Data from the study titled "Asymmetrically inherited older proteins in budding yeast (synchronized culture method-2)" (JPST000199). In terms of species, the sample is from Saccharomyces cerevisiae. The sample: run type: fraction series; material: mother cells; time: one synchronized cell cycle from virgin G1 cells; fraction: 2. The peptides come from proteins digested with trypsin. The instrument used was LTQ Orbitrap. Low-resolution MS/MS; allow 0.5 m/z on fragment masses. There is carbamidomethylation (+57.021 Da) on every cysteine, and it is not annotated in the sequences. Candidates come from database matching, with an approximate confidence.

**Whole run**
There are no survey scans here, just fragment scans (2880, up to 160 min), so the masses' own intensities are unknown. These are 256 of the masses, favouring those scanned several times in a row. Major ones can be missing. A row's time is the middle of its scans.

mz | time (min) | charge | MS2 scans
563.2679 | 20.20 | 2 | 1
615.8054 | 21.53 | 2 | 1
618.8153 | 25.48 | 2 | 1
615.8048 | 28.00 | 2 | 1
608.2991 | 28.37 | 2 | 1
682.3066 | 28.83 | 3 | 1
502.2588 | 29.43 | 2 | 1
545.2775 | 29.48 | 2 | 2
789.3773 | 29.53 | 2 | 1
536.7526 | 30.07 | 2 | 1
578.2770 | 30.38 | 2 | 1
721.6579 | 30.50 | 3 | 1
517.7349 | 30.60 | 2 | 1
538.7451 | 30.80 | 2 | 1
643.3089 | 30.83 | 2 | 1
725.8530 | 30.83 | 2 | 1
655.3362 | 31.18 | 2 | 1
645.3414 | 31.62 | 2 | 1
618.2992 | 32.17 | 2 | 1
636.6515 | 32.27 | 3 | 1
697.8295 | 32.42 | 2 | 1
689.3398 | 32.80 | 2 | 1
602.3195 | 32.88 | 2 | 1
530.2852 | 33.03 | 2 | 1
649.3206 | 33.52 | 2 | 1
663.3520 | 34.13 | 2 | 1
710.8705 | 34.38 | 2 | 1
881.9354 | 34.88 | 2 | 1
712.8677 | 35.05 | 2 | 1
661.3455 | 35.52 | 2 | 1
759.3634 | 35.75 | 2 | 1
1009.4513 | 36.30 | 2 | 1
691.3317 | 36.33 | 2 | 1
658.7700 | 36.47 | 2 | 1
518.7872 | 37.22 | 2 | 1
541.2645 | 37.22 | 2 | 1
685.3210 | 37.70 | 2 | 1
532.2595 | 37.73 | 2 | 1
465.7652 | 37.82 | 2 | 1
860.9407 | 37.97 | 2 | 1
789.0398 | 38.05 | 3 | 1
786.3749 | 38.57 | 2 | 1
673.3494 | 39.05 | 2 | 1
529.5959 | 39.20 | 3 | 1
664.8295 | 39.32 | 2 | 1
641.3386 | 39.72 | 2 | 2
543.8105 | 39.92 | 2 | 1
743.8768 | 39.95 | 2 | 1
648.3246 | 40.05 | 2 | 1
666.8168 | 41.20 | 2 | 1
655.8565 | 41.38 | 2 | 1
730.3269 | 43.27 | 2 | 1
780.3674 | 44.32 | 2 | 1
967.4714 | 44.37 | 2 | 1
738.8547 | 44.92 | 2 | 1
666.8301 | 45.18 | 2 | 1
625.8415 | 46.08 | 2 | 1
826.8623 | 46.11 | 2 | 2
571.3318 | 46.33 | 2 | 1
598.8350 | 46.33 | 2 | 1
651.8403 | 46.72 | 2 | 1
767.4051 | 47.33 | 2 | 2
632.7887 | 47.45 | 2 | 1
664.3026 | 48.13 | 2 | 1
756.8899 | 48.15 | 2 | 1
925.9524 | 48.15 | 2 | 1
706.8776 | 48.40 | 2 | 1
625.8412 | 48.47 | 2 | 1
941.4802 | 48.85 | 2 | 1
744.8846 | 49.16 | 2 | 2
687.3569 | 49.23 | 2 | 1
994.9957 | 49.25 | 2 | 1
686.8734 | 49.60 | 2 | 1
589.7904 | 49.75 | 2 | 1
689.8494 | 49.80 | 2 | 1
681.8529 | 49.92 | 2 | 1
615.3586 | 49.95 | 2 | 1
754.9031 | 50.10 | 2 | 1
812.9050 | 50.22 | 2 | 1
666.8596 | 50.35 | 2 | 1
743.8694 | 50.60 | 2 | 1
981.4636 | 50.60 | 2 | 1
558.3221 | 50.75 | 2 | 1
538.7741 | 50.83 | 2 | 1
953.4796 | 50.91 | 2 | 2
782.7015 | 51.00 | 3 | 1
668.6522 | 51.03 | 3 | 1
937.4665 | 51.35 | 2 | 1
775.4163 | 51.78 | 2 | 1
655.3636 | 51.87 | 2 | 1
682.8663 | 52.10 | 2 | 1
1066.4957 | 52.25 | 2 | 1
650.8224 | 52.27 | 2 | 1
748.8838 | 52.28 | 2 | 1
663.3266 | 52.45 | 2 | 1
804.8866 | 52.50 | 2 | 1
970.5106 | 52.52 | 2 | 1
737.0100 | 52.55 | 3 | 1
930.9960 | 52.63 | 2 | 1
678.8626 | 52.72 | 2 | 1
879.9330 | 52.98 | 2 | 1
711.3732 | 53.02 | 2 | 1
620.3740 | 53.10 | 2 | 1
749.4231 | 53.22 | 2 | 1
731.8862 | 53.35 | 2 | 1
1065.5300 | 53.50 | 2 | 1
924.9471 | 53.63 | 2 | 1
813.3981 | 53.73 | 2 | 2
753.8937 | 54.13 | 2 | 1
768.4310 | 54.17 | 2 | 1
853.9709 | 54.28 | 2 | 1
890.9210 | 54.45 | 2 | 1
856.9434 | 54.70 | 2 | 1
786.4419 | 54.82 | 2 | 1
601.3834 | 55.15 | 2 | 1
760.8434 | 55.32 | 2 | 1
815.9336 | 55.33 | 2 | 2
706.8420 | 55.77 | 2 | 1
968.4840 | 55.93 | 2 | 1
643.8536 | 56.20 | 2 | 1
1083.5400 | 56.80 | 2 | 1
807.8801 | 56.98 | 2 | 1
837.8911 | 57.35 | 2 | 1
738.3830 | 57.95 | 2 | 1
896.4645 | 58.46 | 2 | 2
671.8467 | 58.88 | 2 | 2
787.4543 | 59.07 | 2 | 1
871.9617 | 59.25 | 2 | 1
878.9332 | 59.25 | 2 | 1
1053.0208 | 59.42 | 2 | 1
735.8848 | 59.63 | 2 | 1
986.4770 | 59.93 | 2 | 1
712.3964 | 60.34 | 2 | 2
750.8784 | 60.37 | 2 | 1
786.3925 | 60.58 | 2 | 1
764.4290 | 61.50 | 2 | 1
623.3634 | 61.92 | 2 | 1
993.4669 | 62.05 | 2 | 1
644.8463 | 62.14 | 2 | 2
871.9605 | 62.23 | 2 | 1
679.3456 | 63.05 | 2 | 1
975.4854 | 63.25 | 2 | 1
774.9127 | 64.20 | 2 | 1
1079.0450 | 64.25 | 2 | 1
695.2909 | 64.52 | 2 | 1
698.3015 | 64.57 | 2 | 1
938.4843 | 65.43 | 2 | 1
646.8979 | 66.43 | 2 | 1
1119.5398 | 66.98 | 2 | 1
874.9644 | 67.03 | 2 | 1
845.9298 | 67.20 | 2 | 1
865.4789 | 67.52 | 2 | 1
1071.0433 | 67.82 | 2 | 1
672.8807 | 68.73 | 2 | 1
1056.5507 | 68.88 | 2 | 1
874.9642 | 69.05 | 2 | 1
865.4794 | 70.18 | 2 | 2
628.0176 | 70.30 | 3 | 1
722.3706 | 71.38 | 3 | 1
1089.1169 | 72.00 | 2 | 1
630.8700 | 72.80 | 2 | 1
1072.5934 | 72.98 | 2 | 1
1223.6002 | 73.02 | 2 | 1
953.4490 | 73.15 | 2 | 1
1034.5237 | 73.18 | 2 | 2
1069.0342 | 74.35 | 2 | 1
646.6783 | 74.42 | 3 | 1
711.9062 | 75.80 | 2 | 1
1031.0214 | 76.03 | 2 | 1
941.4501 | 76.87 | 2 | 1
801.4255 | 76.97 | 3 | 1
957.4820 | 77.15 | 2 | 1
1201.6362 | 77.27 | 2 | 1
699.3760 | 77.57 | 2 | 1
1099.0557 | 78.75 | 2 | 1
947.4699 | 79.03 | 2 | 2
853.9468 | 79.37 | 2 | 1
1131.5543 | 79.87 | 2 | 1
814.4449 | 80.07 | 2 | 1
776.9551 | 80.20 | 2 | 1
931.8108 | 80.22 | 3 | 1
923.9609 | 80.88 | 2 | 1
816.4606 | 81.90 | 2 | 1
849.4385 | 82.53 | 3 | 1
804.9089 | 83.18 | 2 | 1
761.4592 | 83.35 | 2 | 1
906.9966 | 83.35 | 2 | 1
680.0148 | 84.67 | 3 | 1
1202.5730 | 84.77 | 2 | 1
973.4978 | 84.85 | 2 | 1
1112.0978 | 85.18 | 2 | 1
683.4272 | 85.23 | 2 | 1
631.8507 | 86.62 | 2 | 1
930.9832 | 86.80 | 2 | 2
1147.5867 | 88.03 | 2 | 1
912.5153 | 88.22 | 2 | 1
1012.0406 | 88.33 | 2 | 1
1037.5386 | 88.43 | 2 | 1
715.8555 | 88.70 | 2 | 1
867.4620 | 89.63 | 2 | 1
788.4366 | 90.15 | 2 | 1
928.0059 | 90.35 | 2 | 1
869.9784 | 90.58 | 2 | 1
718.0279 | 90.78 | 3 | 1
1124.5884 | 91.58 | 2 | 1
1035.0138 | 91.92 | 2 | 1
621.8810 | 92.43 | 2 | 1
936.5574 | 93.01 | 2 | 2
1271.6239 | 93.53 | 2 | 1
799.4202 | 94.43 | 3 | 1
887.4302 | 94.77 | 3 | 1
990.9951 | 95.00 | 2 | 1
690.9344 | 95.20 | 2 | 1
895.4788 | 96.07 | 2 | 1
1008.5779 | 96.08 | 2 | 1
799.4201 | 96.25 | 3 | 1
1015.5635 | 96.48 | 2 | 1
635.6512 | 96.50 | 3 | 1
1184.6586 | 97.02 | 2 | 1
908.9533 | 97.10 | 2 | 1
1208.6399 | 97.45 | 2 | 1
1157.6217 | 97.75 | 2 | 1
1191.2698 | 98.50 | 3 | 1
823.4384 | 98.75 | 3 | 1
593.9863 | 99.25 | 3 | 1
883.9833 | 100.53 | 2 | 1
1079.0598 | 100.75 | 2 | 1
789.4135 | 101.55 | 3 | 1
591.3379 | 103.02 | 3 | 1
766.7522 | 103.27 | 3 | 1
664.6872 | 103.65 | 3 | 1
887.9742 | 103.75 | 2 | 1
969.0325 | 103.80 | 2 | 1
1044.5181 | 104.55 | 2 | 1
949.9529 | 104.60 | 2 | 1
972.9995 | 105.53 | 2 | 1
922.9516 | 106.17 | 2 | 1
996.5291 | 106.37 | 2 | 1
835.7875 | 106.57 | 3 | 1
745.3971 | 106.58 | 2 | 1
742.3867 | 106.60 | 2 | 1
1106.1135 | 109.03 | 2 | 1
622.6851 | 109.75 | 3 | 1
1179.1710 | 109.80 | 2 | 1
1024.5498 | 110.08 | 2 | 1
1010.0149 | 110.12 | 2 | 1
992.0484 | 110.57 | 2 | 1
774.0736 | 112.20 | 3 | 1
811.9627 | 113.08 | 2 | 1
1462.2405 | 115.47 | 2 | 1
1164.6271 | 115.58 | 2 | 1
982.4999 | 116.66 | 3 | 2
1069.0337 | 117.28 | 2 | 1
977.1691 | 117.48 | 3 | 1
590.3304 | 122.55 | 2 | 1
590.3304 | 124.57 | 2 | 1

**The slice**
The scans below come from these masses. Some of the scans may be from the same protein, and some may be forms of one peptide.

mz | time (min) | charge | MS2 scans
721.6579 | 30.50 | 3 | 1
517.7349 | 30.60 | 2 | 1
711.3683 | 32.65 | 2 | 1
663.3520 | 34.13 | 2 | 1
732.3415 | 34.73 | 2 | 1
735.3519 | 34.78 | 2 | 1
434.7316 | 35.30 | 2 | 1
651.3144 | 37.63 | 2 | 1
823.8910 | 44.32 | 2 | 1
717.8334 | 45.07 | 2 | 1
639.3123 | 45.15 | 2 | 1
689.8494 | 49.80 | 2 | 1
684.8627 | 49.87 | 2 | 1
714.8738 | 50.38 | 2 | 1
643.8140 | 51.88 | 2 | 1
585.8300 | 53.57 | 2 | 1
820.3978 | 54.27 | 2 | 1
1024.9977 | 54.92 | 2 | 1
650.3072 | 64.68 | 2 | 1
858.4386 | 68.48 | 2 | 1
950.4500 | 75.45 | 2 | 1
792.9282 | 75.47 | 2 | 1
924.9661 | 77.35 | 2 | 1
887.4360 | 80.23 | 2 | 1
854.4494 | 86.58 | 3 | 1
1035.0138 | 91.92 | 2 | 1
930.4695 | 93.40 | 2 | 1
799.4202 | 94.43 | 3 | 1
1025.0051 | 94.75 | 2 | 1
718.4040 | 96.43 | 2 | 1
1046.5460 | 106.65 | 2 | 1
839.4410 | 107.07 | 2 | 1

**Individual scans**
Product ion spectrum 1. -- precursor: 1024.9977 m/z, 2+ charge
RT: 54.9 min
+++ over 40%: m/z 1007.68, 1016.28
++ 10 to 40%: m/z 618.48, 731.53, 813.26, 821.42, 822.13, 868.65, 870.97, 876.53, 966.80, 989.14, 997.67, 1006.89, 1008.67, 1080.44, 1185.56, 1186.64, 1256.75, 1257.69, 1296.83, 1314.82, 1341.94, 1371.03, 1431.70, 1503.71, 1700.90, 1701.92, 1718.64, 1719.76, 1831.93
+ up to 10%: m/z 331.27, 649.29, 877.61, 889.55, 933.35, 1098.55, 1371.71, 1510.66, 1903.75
Best candidate: EYDSLQQSTEHLATDLAK
How sure: very strong
Assignments: 331.27 -> y3+ | 618.48 -> y6+ | 731.53 -> y7+ | 821.42 -> y15++ | 868.65 -> y8+ | 933.35 -> b8-H2O+ | 997.67 -> y9+ | 1016.28 -> parent-H2O++ | 1098.55 -> y10+ | 1185.56 -> y11+ | 1186.64 -> y11+ M+1 | 1296.83 -> y12-NH3+ | 1431.70 -> b12+ | 1700.90 -> b15-H2O+ | 1701.92 -> b15-H2O+ M+1 | 1718.64 -> b15+ | 1719.76 -> b15+ M+1 | 1831.93 -> b16+

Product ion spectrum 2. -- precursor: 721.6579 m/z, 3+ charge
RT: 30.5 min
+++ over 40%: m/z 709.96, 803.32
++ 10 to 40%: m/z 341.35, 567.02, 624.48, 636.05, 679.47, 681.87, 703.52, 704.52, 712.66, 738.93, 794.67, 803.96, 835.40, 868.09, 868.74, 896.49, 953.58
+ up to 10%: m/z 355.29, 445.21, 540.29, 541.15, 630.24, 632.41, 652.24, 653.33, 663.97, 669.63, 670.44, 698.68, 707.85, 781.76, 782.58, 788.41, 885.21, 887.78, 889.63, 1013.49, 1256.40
Best candidate: QENGEENDDNETGVYKPPK
How sure: very strong
Assignments: 341.35 -> y3+ | 355.29 -> b3-NH3+ | 445.21 -> y8++ | 540.29 -> b5-H2O+ | 567.02 -> y10++ | 624.48 -> y11++ | 632.41 -> y5+ | 636.05 -> y17+++ | 681.87 -> y12++ | 707.85 -> b13-H2O++ | 738.93 -> y13++ | 788.41 -> y7+ | 794.67 -> y14-H2O++ | 803.32 -> y14++ | 868.09 -> y15++ | 889.63 -> y8+ | 896.49 -> y16++ | 953.58 -> y17++ | 1013.49 -> b9-H2O+ | 1256.40 -> b11-H2O+

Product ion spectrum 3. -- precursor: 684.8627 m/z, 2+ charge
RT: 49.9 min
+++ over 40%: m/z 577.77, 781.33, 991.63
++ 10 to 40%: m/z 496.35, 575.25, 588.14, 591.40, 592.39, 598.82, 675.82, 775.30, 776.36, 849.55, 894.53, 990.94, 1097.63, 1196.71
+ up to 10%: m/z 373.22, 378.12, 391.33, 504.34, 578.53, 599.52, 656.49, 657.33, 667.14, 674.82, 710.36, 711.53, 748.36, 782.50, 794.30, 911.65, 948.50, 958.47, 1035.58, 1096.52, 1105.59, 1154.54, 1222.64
Best candidate: VDYPISLNDAQK[+6.0201]
How sure: strong
Assignments: 378.12 -> b3+ | 391.33 -> y7++ | 496.35 -> y9++ | 577.77 -> y10++ | 588.14 -> b5+ | 657.33 -> b6-H2O+ | 675.82 -> parent-H2O++ | 781.33 -> y7+ | 782.50 -> y7+ M+1 | 894.53 -> y8+ | 991.63 -> y9+ | 1154.54 -> y10+

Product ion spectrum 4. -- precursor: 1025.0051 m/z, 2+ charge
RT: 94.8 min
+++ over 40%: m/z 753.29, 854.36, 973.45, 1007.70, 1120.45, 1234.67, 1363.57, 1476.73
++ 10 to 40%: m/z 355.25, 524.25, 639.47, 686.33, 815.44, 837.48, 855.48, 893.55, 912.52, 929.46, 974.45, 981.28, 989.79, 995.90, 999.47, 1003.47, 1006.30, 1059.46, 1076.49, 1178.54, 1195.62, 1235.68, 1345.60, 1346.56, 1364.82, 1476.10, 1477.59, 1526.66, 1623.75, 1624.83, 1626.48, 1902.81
Best candidate: APEQFIENFLTNDTFEK[+6.0201]
How sure: strong
Assignments: 686.33 -> b6+ | 815.44 -> b7+ | 929.46 -> b8+ | 973.45 -> y8+ | 974.45 -> y8+ M+1 | 989.79 -> y16++ | 1059.46 -> b9-NH3+ | 1076.49 -> b9+ | 1120.45 -> y9+ | 1234.67 -> y10+ | 1235.68 -> y10+ M+1 | 1345.60 -> y11-H2O+ | 1346.56 -> y11-NH3+ | 1363.57 -> y11+ | 1476.73 -> y12+ | 1477.59 -> y12+ M+1 | 1623.75 -> y13+ | 1624.83 -> y13+ M+1

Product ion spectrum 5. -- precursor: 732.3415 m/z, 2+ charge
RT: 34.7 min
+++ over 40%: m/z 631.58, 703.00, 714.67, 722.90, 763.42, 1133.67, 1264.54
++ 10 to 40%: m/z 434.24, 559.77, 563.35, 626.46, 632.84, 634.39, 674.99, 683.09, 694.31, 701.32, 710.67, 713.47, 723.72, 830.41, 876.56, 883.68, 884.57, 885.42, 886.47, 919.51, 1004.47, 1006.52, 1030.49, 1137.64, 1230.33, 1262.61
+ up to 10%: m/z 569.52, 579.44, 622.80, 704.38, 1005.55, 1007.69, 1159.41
Best candidate: AQMEQLEAEEASK
How sure: very strong
Assignments: 434.24 -> y4+ | 563.35 -> y5+ | 632.84 -> y11++ | 634.39 -> y6+ | 701.32 -> b6+ | 722.90 -> parent-H2O++ | 763.42 -> y7+ | 830.41 -> b7+ | 876.56 -> y8+ | 1004.47 -> y9+ | 1005.55 -> y9+ M+1 | 1030.49 -> b9+ | 1133.67 -> y10+ | 1159.41 -> b10+ | 1230.33 -> b11+ | 1264.54 -> y11+

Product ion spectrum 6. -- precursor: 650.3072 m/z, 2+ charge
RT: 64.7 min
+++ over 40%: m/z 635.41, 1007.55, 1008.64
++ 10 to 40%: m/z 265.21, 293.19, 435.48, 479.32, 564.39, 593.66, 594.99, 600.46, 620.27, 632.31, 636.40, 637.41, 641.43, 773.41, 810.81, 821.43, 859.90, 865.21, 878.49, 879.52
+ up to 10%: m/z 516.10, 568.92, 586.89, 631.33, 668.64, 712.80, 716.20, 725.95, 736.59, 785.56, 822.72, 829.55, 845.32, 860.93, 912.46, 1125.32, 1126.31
Best candidate: YEEGWAEFIR
How sure: very strong
Assignments: 265.21 -> a2+ | 293.19 -> b2+ | 435.48 -> y3+ | 479.32 -> b4+ | 564.39 -> y4+ | 568.92 -> y9++ | 635.41 -> y5+ | 636.40 -> y5+ M+1 | 641.43 -> parent-H2O++ | 821.43 -> y6+ | 878.49 -> y7+ | 1007.55 -> y8+ | 1008.64 -> y8+ M+1

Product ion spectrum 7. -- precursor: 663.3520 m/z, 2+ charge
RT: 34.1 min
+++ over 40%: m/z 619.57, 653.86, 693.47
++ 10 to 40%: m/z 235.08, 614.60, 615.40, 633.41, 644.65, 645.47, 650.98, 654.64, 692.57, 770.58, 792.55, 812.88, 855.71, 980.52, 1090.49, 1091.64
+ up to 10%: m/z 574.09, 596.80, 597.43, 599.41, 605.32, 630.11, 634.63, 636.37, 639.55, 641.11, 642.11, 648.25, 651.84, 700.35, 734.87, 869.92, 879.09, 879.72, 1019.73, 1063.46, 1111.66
Best candidate: TDETSVPLTSAAK[+6.0201]
How sure: strong
Assignments: 605.32 -> a6+ | 633.41 -> b6+ | 653.86 -> parent-H2O++ | 693.47 -> y7+ | 792.55 -> y8+ | 879.72 -> y9+ | 980.52 -> y10+

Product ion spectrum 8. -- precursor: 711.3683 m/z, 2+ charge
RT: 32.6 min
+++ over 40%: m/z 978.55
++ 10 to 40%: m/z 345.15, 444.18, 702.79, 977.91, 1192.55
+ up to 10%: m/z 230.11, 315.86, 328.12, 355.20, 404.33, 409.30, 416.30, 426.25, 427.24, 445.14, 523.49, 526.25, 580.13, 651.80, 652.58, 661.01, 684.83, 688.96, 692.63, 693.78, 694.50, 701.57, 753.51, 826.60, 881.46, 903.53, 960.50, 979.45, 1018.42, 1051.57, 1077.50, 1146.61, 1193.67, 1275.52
Best candidate: TQDVPQTELQEK[+6.0201]
How sure: very strong
Assignments: 230.11 -> b2+ | 345.15 -> b3+ | 416.30 -> a4+ | 426.25 -> b4-H2O+ | 444.18 -> b4+ | 445.14 -> b4+ M+1 | 753.51 -> y6+ | 978.55 -> y8+ | 979.45 -> y8+ M+1 | 1077.50 -> y9+ | 1192.55 -> y10+ | 1193.67 -> y10+ M+1

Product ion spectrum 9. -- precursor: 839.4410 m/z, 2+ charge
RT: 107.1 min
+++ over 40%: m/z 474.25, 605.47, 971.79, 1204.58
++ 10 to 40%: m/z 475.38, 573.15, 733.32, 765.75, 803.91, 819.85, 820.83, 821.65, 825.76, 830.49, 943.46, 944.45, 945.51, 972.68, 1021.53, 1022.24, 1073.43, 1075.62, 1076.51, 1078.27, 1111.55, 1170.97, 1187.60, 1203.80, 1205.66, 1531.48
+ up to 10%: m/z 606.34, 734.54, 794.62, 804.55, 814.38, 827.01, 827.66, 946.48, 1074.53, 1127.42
Best candidate: no peptide assigned

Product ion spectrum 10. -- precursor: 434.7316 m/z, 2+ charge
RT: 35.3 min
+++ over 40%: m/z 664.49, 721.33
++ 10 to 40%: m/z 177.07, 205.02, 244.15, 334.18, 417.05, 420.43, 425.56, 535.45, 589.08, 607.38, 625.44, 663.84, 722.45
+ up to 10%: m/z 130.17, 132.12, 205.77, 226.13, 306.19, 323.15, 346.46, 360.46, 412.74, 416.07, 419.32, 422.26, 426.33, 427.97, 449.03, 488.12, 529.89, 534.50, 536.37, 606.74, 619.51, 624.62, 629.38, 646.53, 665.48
Best candidate: FGEDGLPK[+6.0201]
How sure: very strong
Assignments: 177.07 -> a2+ | 205.02 -> b2+ | 306.19 -> a3+ | 334.18 -> b3+ | 346.46 -> y3-NH3+ | 420.43 -> y4+ | 425.56 -> parent-H2O++ | 488.12 -> b5-H2O+ | 535.45 -> y5+ | 536.37 -> y5+ M+1 | 619.51 -> b6+ | 646.53 -> y6-H2O+ | 664.49 -> y6+ | 665.48 -> y6+ M+1 | 721.33 -> y7+ | 722.45 -> y7+ M+1

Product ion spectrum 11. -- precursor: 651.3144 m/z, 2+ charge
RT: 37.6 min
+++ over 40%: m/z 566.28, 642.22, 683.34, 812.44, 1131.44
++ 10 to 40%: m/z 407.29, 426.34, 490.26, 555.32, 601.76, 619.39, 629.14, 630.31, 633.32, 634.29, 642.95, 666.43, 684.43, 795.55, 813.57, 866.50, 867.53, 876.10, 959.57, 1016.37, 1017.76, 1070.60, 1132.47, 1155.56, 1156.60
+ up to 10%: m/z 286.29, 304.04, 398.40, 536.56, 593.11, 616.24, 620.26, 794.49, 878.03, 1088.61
Best candidate: VADGFEQECLK[+6.0201]
How sure: very strong
Assignments: 286.29 -> b3+ | 426.34 -> y3+ | 490.26 -> b5+ | 555.32 -> y4+ | 566.28 -> y9++ | 601.76 -> y10++ | 619.39 -> b6+ | 642.22 -> parent-H2O++ | 666.43 -> y5-NH3+ | 683.34 -> y5+ | 684.43 -> y5+ M+1 | 794.49 -> y6-H2O+ | 812.44 -> y6+ | 813.57 -> y6+ M+1 | 959.57 -> y7+ | 1016.37 -> y8+ | 1131.44 -> y9+

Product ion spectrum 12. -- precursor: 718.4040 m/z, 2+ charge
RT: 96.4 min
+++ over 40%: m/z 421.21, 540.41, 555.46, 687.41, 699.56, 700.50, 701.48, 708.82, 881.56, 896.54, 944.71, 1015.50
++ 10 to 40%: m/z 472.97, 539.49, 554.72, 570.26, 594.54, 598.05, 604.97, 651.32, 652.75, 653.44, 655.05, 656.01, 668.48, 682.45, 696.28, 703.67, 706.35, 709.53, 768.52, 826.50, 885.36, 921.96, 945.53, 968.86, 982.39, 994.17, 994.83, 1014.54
Best candidate: VVNEIIDILMDR[+6.0201]
How sure: moderate
Assignments: 540.41 -> y4+ | 555.46 -> b5+ | 653.44 -> y5+ | 668.48 -> b6+ | 709.53 -> parent-H2O++ | 768.52 -> y6+ | 881.56 -> y7+ | 896.54 -> b8+

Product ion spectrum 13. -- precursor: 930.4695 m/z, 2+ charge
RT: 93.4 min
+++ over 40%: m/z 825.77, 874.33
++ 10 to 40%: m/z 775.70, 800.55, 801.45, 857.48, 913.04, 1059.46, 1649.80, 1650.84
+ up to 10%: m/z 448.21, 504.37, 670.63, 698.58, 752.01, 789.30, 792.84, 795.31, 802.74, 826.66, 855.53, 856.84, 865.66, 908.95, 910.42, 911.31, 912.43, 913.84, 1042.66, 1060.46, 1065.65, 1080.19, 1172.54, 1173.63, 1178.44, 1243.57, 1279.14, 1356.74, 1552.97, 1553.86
Best candidate: LPPPVLAFDDISFHYE
How sure: very strong
Assignments: 448.21 -> y3+ | 504.37 -> b5+ | 775.70 -> b14++ | 795.31 -> y6+ | 825.77 -> y14++ | 856.84 -> b15++ | 874.33 -> y15++ | 910.42 -> y7+ | 1065.65 -> b10+ | 1172.54 -> y9+ | 1173.63 -> y9+ M+1 | 1243.57 -> y10+ | 1356.74 -> y11+ | 1649.80 -> y14+ | 1650.84 -> y14+ M+1

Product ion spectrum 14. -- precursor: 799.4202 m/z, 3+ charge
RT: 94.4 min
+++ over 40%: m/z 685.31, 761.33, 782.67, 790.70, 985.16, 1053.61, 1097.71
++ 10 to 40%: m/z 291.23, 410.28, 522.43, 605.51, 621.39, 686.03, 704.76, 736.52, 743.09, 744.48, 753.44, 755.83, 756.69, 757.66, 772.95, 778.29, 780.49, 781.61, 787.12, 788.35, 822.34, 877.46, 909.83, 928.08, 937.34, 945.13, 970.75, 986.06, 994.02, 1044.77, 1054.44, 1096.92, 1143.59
Best candidate: TPVGACATSVESVDIGVETILSGK[+6.0201]
How sure: weak
Assignments: 410.28 -> y4+ | 621.39 -> b13-H2O++ | 736.52 -> y7-NH3+ | 744.48 -> b15++ | 753.44 -> y7+ | 772.95 -> b16++ | 822.34 -> b17++ | 937.34 -> b19++ | 985.16 -> b20-H2O++ | 994.02 -> b20++

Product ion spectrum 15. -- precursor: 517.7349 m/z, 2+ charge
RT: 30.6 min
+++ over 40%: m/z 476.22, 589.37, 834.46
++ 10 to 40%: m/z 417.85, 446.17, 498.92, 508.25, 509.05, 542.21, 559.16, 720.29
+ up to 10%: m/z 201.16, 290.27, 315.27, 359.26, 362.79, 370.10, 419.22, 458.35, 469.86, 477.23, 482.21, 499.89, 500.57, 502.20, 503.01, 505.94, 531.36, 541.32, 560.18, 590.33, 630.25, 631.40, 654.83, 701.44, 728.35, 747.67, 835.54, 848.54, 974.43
Best candidate: AENMIGEDR
How sure: very strong
Assignments: 201.16 -> b2+ | 290.27 -> y2+ | 315.27 -> b3+ | 417.85 -> y7++ | 419.22 -> y3+ | 446.17 -> b4+ | 458.35 -> y4-H2O+ | 476.22 -> y4+ | 477.23 -> y4+ M+1 | 482.21 -> y8++ | 509.05 -> parent-H2O++ | 531.36 -> a5+ | 541.32 -> b5-H2O+ | 542.21 -> b5-NH3+ | 559.16 -> b5+ | 560.18 -> b5+ M+1 | 589.37 -> y5+ | 590.33 -> y5+ M+1 | 720.29 -> y6+ | 728.35 -> b7-NH3+ | 834.46 -> y7+ | 835.54 -> y7+ M+1

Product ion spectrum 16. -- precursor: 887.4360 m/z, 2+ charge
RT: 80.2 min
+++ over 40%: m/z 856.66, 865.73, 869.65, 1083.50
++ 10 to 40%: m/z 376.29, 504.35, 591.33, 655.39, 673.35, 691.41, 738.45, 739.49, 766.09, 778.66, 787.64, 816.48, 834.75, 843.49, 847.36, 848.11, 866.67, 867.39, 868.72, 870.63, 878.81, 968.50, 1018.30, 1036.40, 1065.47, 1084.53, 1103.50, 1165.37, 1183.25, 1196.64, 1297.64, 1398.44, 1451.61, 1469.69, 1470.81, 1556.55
Best candidate: SIFETIDTEFSQASAK
How sure: very strong
Assignments: 376.29 -> y4+ | 504.35 -> y5+ | 591.33 -> y6+ | 673.35 -> b6-H2O+ | 691.41 -> b6+ | 738.45 -> y7+ | 739.49 -> y7+ M+1 | 787.64 -> y14++ | 867.39 -> y8+ | 968.50 -> y9+ | 1036.40 -> b9+ | 1065.47 -> y10-H2O+ | 1083.50 -> y10+ | 1084.53 -> y10+ M+1 | 1196.64 -> y11+ | 1297.64 -> y12+ | 1451.61 -> b13-H2O+ | 1469.69 -> b13+ | 1470.81 -> b13+ M+1

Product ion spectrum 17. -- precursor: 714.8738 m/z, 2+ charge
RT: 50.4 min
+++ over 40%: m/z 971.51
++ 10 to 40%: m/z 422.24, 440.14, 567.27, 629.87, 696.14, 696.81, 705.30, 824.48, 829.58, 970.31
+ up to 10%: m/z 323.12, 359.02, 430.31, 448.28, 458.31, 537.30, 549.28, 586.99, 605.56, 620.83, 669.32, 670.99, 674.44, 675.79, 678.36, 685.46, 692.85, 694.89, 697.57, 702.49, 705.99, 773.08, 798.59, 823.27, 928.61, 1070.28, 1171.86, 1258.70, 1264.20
Best candidate: AVSTVFDQDELAK[+6.0201]
How sure: strong
Assignments: 430.31 -> a5+ | 440.14 -> b5-H2O+ | 448.28 -> y4-H2O+ | 458.31 -> b5+ | 620.83 -> y11-H2O++ | 629.87 -> y11++ | 702.49 -> b7-H2O+ | 705.99 -> parent-H2O++ | 824.48 -> y7+ | 971.51 -> y8+

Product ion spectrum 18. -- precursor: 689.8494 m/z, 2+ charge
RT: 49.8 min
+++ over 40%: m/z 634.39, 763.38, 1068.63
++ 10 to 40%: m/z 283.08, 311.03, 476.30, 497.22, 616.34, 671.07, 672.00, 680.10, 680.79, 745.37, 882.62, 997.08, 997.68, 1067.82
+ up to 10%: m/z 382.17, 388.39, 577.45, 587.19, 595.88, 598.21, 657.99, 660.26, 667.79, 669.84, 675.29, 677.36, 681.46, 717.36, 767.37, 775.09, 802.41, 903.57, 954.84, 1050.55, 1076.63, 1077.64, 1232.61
Best candidate: YFADLEGTTVEK[+6.0201]
How sure: weak
Assignments: 283.08 -> a2+ | 311.03 -> b2+ | 382.17 -> b3+ | 497.22 -> b4+ | 680.79 -> parent-H2O++ | 882.62 -> y8+ | 997.68 -> y9+ | 1050.55 -> y10-H2O+ | 1068.63 -> y10+

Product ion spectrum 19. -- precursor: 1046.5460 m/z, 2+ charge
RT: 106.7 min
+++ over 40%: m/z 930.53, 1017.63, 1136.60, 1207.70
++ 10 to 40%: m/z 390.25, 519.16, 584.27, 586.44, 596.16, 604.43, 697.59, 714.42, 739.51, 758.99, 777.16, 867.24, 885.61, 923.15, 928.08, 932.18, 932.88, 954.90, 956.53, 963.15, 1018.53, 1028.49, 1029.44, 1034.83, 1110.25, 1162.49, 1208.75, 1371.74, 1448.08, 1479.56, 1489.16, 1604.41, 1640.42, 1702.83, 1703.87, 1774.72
Best candidate: no reliable match

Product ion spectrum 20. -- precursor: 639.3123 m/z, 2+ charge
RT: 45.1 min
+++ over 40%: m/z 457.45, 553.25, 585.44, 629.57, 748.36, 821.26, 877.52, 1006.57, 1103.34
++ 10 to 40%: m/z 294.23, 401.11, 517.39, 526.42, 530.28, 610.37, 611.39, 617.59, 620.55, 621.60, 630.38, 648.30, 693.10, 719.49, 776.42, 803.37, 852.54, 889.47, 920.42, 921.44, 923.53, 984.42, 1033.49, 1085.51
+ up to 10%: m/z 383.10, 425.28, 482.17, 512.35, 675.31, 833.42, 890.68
Best candidate: GDVEEYQYLR[+6.0201]
How sure: very strong
Assignments: 294.23 -> y2+ | 383.10 -> b4-H2O+ | 401.11 -> b4+ | 457.45 -> y3+ | 530.28 -> b5+ | 553.25 -> y8++ | 585.44 -> y4+ | 675.31 -> b6-H2O+ | 748.36 -> y5+ | 803.37 -> b7-H2O+ | 821.26 -> b7+ | 877.52 -> y6+ | 984.42 -> b8+ | 1006.57 -> y7+

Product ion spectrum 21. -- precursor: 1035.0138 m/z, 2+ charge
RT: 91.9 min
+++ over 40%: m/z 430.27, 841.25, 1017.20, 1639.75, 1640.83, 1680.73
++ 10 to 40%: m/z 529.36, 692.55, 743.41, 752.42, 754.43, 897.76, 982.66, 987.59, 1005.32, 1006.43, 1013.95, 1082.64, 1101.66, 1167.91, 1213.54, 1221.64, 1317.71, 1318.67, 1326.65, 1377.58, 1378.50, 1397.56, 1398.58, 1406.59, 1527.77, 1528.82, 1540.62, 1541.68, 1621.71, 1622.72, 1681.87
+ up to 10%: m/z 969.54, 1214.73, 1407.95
Best candidate: DCIPSVALMNYIYVPGEK
How sure: very strong
Assignments: 430.27 -> y4+ | 529.36 -> y5+ | 692.55 -> y6+ | 743.41 -> b7+ | 841.25 -> y15++ | 897.76 -> y16++ | 969.54 -> b9-H2O+ | 987.59 -> b9+ | 1082.64 -> y9+ | 1101.66 -> b10+ | 1213.54 -> y10+ | 1214.73 -> y10+ M+1 | 1326.65 -> y11+ | 1377.58 -> b12+ | 1378.50 -> b12+ M+1 | 1397.56 -> y12+ | 1398.58 -> y12+ M+1 | 1540.62 -> b13+ | 1541.68 -> b13+ M+1 | 1621.71 -> b14-H2O+ | 1622.72 -> b14-NH3+ | 1639.75 -> b14+ | 1640.83 -> b14+ M+1 | 1680.73 -> y15+ | 1681.87 -> y15+ M+1

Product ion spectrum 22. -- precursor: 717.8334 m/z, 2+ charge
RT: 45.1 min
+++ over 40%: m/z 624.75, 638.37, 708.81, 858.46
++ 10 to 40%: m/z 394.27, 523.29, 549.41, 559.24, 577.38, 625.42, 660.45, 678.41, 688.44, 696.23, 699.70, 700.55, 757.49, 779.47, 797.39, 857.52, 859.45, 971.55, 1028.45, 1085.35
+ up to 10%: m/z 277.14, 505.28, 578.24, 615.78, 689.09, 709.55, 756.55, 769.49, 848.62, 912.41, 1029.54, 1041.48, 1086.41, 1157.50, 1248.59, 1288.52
Best candidate: GEYGGITLDESCK[+6.0201]
How sure: very strong
Assignments: 549.41 -> a6+ | 559.24 -> b6-H2O+ | 577.38 -> b6+ | 578.24 -> b6+ M+1 | 624.75 -> y11++ | 660.45 -> b7-H2O+ | 678.41 -> b7+ | 708.81 -> parent-H2O++ | 757.49 -> y6+ | 858.46 -> y7+ | 859.45 -> y7+ M+1 | 971.55 -> y8+ | 1028.45 -> y9+ | 1029.54 -> y9+ M+1 | 1085.35 -> y10+ | 1086.41 -> y10+ M+1 | 1248.59 -> y11+

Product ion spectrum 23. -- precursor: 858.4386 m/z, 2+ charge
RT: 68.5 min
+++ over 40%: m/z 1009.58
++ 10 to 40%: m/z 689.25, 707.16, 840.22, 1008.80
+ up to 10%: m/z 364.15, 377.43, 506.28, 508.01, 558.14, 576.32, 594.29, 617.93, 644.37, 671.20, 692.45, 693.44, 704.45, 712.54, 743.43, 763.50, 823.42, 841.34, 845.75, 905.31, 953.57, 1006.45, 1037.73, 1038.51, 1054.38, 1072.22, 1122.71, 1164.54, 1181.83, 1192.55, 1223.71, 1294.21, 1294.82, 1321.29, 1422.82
Best candidate: EYEATIPTLWETTR[+6.0201]
How sure: strong
Assignments: 576.32 -> b5-H2O+ | 594.29 -> b5+ | 689.25 -> b6-H2O+ | 707.16 -> b6+ | 1009.58 -> y8+ | 1122.71 -> y9+ | 1223.71 -> y10+ | 1294.82 -> y11+

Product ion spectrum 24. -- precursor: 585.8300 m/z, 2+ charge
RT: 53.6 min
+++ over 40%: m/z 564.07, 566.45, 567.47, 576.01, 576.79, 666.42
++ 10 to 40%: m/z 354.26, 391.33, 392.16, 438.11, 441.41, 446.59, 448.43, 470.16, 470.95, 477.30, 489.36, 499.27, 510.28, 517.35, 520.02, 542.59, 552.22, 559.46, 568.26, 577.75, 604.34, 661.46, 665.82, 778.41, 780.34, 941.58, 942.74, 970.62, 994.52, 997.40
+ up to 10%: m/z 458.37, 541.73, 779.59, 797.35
Best candidate: IDYIVGLESR[+6.0201]
How sure: very strong
Assignments: 392.16 -> b3+ | 477.30 -> a4+ | 510.28 -> y4+ | 567.47 -> y5+ | 576.79 -> parent-H2O++ | 604.34 -> b5+ | 661.46 -> b6+ | 666.42 -> y6+

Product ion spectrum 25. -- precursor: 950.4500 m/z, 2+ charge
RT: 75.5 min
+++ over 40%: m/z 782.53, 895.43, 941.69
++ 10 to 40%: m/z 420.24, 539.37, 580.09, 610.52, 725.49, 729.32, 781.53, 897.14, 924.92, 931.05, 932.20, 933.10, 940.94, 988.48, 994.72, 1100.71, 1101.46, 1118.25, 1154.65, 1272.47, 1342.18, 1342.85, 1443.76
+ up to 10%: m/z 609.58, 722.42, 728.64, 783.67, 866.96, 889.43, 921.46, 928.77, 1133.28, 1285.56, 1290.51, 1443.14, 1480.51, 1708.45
Best candidate: QNDVTGMCVIGDALNMR[+6.0201]
How sure: very strong
Assignments: 539.37 -> y4+ | 610.52 -> y5+ | 722.42 -> y13++ | 725.49 -> y6+ | 729.32 -> b7-NH3+ | 782.53 -> y7+ | 783.67 -> y7+ M+1 | 889.43 -> b8-NH3+ | 895.43 -> y8+ | 941.69 -> parent-H2O++ | 988.48 -> b9-NH3+ | 994.72 -> y9+ | 1100.71 -> b10-H2O+ | 1101.46 -> b10-NH3+ | 1154.65 -> y10+ | 1272.47 -> b12-H2O+ | 1285.56 -> y11+ | 1290.51 -> b12+ | 1342.85 -> y12+ | 1443.76 -> y13+

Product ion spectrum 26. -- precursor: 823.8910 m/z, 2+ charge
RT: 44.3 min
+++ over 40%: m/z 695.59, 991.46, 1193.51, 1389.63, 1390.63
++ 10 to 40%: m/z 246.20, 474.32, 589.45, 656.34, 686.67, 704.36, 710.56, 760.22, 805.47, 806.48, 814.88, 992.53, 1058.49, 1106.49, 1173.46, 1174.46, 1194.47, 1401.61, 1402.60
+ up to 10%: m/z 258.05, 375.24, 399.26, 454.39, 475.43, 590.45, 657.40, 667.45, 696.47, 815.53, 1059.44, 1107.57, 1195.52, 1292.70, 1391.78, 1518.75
Best candidate: KEPVSDWTDDVEAR
How sure: very strong
Assignments: 246.20 -> y2+ | 258.05 -> b2+ | 375.24 -> y3+ | 454.39 -> b4+ | 474.32 -> y4+ | 475.43 -> y4+ M+1 | 589.45 -> y5+ | 590.45 -> y5+ M+1 | 656.34 -> b6+ | 657.40 -> b6+ M+1 | 695.59 -> y12++ | 704.36 -> y6+ | 760.22 -> y13++ | 805.47 -> y7+ | 806.48 -> y7+ M+1 | 814.88 -> parent-H2O++ | 991.46 -> y8+ | 992.53 -> y8+ M+1 | 1058.49 -> b9+ | 1059.44 -> b9+ M+1 | 1106.49 -> y9+ | 1107.57 -> y9+ M+1 | 1173.46 -> b10+ | 1174.46 -> b10+ M+1 | 1193.51 -> y10+ | 1194.47 -> y10+ M+1 | 1292.70 -> y11+ | 1389.63 -> y12+ | 1390.63 -> y12+ M+1 | 1401.61 -> b12+ | 1402.60 -> b12+ M+1 | 1518.75 -> y13+

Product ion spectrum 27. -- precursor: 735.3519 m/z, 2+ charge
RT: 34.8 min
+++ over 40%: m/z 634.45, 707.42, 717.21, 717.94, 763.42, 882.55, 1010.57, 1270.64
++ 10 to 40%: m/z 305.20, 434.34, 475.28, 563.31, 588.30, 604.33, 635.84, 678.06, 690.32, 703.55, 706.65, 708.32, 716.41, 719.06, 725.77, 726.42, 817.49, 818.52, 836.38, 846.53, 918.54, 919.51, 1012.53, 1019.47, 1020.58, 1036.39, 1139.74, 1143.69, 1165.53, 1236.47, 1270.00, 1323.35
Compared with scan 5, the neutral mass is about 6.02 Da heavier. Moved by the same mass, divided by the ion's charge: scan 5's y8+ to 882.55, y9+ to 1010.57, y10+ to 1139.74, y11+ to 1270.64, y11++ to 635.84.
Best candidate: AQMEQLEAEEASK[+6.0201]
How sure: weak
Assignments: 588.30 -> b5+ | 635.84 -> y11++ | 726.42 -> parent-H2O++ | 882.55 -> y8+ | 1010.57 -> y9+ | 1012.53 -> b9-H2O+ | 1139.74 -> y10+ | 1270.64 -> y11+

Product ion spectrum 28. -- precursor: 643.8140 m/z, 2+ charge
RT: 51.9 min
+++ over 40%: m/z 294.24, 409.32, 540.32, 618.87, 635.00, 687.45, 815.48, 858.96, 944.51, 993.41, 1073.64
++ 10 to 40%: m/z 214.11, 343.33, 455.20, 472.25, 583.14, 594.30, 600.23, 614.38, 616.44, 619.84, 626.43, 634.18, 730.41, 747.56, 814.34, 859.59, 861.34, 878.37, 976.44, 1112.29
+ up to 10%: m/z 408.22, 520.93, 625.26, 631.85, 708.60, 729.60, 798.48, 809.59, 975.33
Best candidate: VNEEQFMDLR[+6.0201]
How sure: very strong
Assignments: 214.11 -> b2+ | 294.24 -> y2+ | 343.33 -> b3+ | 408.22 -> y6++ | 409.32 -> y3+ | 455.20 -> b4-NH3+ | 472.25 -> b4+ | 540.32 -> y4+ | 594.30 -> y9++ | 600.23 -> b5+ | 635.00 -> parent-H2O++ | 687.45 -> y5+ | 730.41 -> b6-NH3+ | 798.48 -> y6-NH3+ | 815.48 -> y6+ | 861.34 -> b7-NH3+ | 878.37 -> b7+ | 944.51 -> y7+ | 976.44 -> b8-NH3+ | 993.41 -> b8+ | 1073.64 -> y8+

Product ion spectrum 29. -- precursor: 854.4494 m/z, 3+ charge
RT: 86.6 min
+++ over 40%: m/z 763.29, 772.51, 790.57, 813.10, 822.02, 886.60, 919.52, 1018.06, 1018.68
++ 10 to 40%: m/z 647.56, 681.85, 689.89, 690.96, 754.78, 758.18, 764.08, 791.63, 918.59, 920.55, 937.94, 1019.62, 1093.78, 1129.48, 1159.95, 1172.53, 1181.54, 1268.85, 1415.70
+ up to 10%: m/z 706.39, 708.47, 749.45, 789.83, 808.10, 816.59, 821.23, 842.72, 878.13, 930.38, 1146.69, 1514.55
Best candidate: TAFLEEVQRIDQNLNWQKSNK
How sure: strong
Assignments: 790.57 -> y6+ | 791.63 -> y6+ M+1 | 886.60 -> y14++ or b15++ | 918.59 -> b8+

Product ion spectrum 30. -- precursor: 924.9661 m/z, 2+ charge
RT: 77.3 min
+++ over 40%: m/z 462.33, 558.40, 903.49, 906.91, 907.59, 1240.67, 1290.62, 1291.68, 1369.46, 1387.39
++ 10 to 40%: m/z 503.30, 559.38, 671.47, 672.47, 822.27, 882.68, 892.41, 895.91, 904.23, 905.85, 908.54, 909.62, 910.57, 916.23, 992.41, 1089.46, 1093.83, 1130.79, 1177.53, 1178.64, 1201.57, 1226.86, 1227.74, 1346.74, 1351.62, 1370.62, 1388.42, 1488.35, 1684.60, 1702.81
Best candidate: NMDTFFTDQSSIPLVK[+6.0201]
How sure: moderate
Assignments: 462.33 -> y4+ | 558.40 -> y5-NH3+ | 559.38 -> y5-NH3+ M+1 | 916.23 -> parent-H2O++ | 992.41 -> y9+ | 1240.67 -> y11+ | 1369.46 -> b12-H2O+ | 1370.62 -> b12-H2O+ M+1 | 1387.39 -> b12+ or y12+

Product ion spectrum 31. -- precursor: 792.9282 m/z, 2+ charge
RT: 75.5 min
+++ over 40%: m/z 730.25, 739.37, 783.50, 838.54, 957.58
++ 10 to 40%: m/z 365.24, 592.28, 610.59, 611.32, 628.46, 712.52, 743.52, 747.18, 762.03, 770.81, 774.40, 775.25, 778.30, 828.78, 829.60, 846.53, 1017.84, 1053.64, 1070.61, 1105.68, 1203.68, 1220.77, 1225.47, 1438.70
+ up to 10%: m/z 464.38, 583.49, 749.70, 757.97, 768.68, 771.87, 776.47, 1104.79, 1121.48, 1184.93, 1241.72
Best candidate: VEDGNILVFQVSMK[+6.0201]
How sure: moderate
Assignments: 611.32 -> b6-NH3+ | 628.46 -> b6+ | 743.52 -> y13++ | 783.50 -> parent-H2O++ | 957.58 -> y8+ | 1053.64 -> y9-NH3+ | 1070.61 -> y9+ | 1184.93 -> y10+ | 1241.72 -> y11+

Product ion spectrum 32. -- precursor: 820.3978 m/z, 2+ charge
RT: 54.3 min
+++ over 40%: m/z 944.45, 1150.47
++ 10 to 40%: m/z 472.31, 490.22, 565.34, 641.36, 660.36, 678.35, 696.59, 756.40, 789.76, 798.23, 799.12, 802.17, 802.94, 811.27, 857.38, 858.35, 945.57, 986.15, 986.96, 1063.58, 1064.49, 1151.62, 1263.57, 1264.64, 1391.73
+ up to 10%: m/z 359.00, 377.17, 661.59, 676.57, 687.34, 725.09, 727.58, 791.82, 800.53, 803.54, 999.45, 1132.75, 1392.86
Best candidate: TFGAISLSTDYEDSK[+6.0201]
How sure: moderate
Assignments: 359.00 -> b4-H2O+ | 377.17 -> b4+ | 472.31 -> b5-H2O+ | 490.22 -> b5+ | 687.34 -> y13-H2O++ | 696.59 -> y13++ | 811.27 -> parent-H2O++ | 1063.58 -> y9+ | 1064.49 -> y9+ M+1 | 1150.47 -> y10+ | 1151.62 -> y10+ M+1 | 1263.57 -> y11+ | 1264.64 -> y11+ M+1 | 1391.73 -> y13+ | 1392.86 -> y13+ M+1

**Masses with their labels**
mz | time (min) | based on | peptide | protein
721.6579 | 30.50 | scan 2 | QENGEENDDNETGVYKPPK | LCP5
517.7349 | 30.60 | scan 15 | AENMIGEDR | DDR48
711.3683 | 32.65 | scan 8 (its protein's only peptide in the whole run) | TQDVPQTELQEK[+6.0201] | UTP14 (rests on one peptide)
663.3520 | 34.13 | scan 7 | TDETSVPLTSAAK[+6.0201] | NOP12
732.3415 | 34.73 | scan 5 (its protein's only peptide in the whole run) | AQMEQLEAEEASK | LSO2 (rests on one peptide)
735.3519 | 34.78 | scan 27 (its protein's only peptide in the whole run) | AQMEQLEAEEASK[+6.0201] (uncertain) | LSO2, if the peptide is right (rests on one peptide)
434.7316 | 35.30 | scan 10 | FGEDGLPK[+6.0201] | GLT1
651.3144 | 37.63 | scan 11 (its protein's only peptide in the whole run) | VADGFEQECLK[+6.0201] | SNX4 (rests on one peptide)
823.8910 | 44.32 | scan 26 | KEPVSDWTDDVEAR | CDC19
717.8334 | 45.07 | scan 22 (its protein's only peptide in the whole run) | GEYGGITLDESCK[+6.0201] | PAM16 (rests on one peptide)
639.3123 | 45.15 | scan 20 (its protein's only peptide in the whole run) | GDVEEYQYLR[+6.0201] | TPS1 (rests on one peptide)
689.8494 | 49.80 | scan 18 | YFADLEGTTVEK[+6.0201] (only a guess) | HIS1, if the peptide is right
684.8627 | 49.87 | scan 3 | VDYPISLNDAQK[+6.0201] | SIS1
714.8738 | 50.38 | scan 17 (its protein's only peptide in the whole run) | AVSTVFDQDELAK[+6.0201] | SEC18 (rests on one peptide)
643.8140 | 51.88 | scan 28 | VNEEQFMDLR[+6.0201] | RRP12
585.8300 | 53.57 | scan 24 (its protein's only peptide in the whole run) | IDYIVGLESR[+6.0201] | APT1 (rests on one peptide)
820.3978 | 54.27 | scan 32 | TFGAISLSTDYEDSK[+6.0201] (uncertain) | CAR2, if the peptide is right
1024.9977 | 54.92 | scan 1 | EYDSLQQSTEHLATDLAK | CCR4
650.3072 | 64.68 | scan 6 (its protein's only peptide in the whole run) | YEEGWAEFIR | ESF2 (rests on one peptide)
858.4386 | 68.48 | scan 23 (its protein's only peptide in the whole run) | EYEATIPTLWETTR[+6.0201] | KTR1 (rests on one peptide)
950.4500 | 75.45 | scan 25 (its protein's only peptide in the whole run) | QNDVTGMCVIGDALNMR[+6.0201] | ERG1 (rests on one peptide)
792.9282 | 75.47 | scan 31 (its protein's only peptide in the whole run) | VEDGNILVFQVSMK[+6.0201] (uncertain) | RPL25, if the peptide is right (rests on one peptide)
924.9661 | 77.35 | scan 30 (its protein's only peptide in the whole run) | NMDTFFTDQSSIPLVK[+6.0201] (uncertain) | NUP159, if the peptide is right (rests on one peptide)
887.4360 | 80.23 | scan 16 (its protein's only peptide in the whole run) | SIFETIDTEFSQASAK | DOA1 (rests on one peptide)
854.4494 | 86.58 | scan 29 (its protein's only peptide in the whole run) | TAFLEEVQRIDQNLNWQKSNK | SSY5 (rests on one peptide)
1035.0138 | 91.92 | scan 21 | DCIPSVALMNYIYVPGEK | YPR172W
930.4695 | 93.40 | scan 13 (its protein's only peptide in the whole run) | LPPPVLAFDDISFHYE | ARB1 (rests on one peptide)
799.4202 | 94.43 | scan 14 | TPVGACATSVESVDIGVETILSGK[+6.0201] (uncertain) | FAS2, if the peptide is right
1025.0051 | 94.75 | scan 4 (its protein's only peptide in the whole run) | APEQFIENFLTNDTFEK[+6.0201] | NUP188 (rests on one peptide)
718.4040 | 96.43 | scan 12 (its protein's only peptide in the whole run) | VVNEIIDILMDR[+6.0201] (uncertain) | VPS35, if the peptide is right (rests on one peptide)
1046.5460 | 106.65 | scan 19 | no label | -
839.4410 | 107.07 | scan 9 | no label | -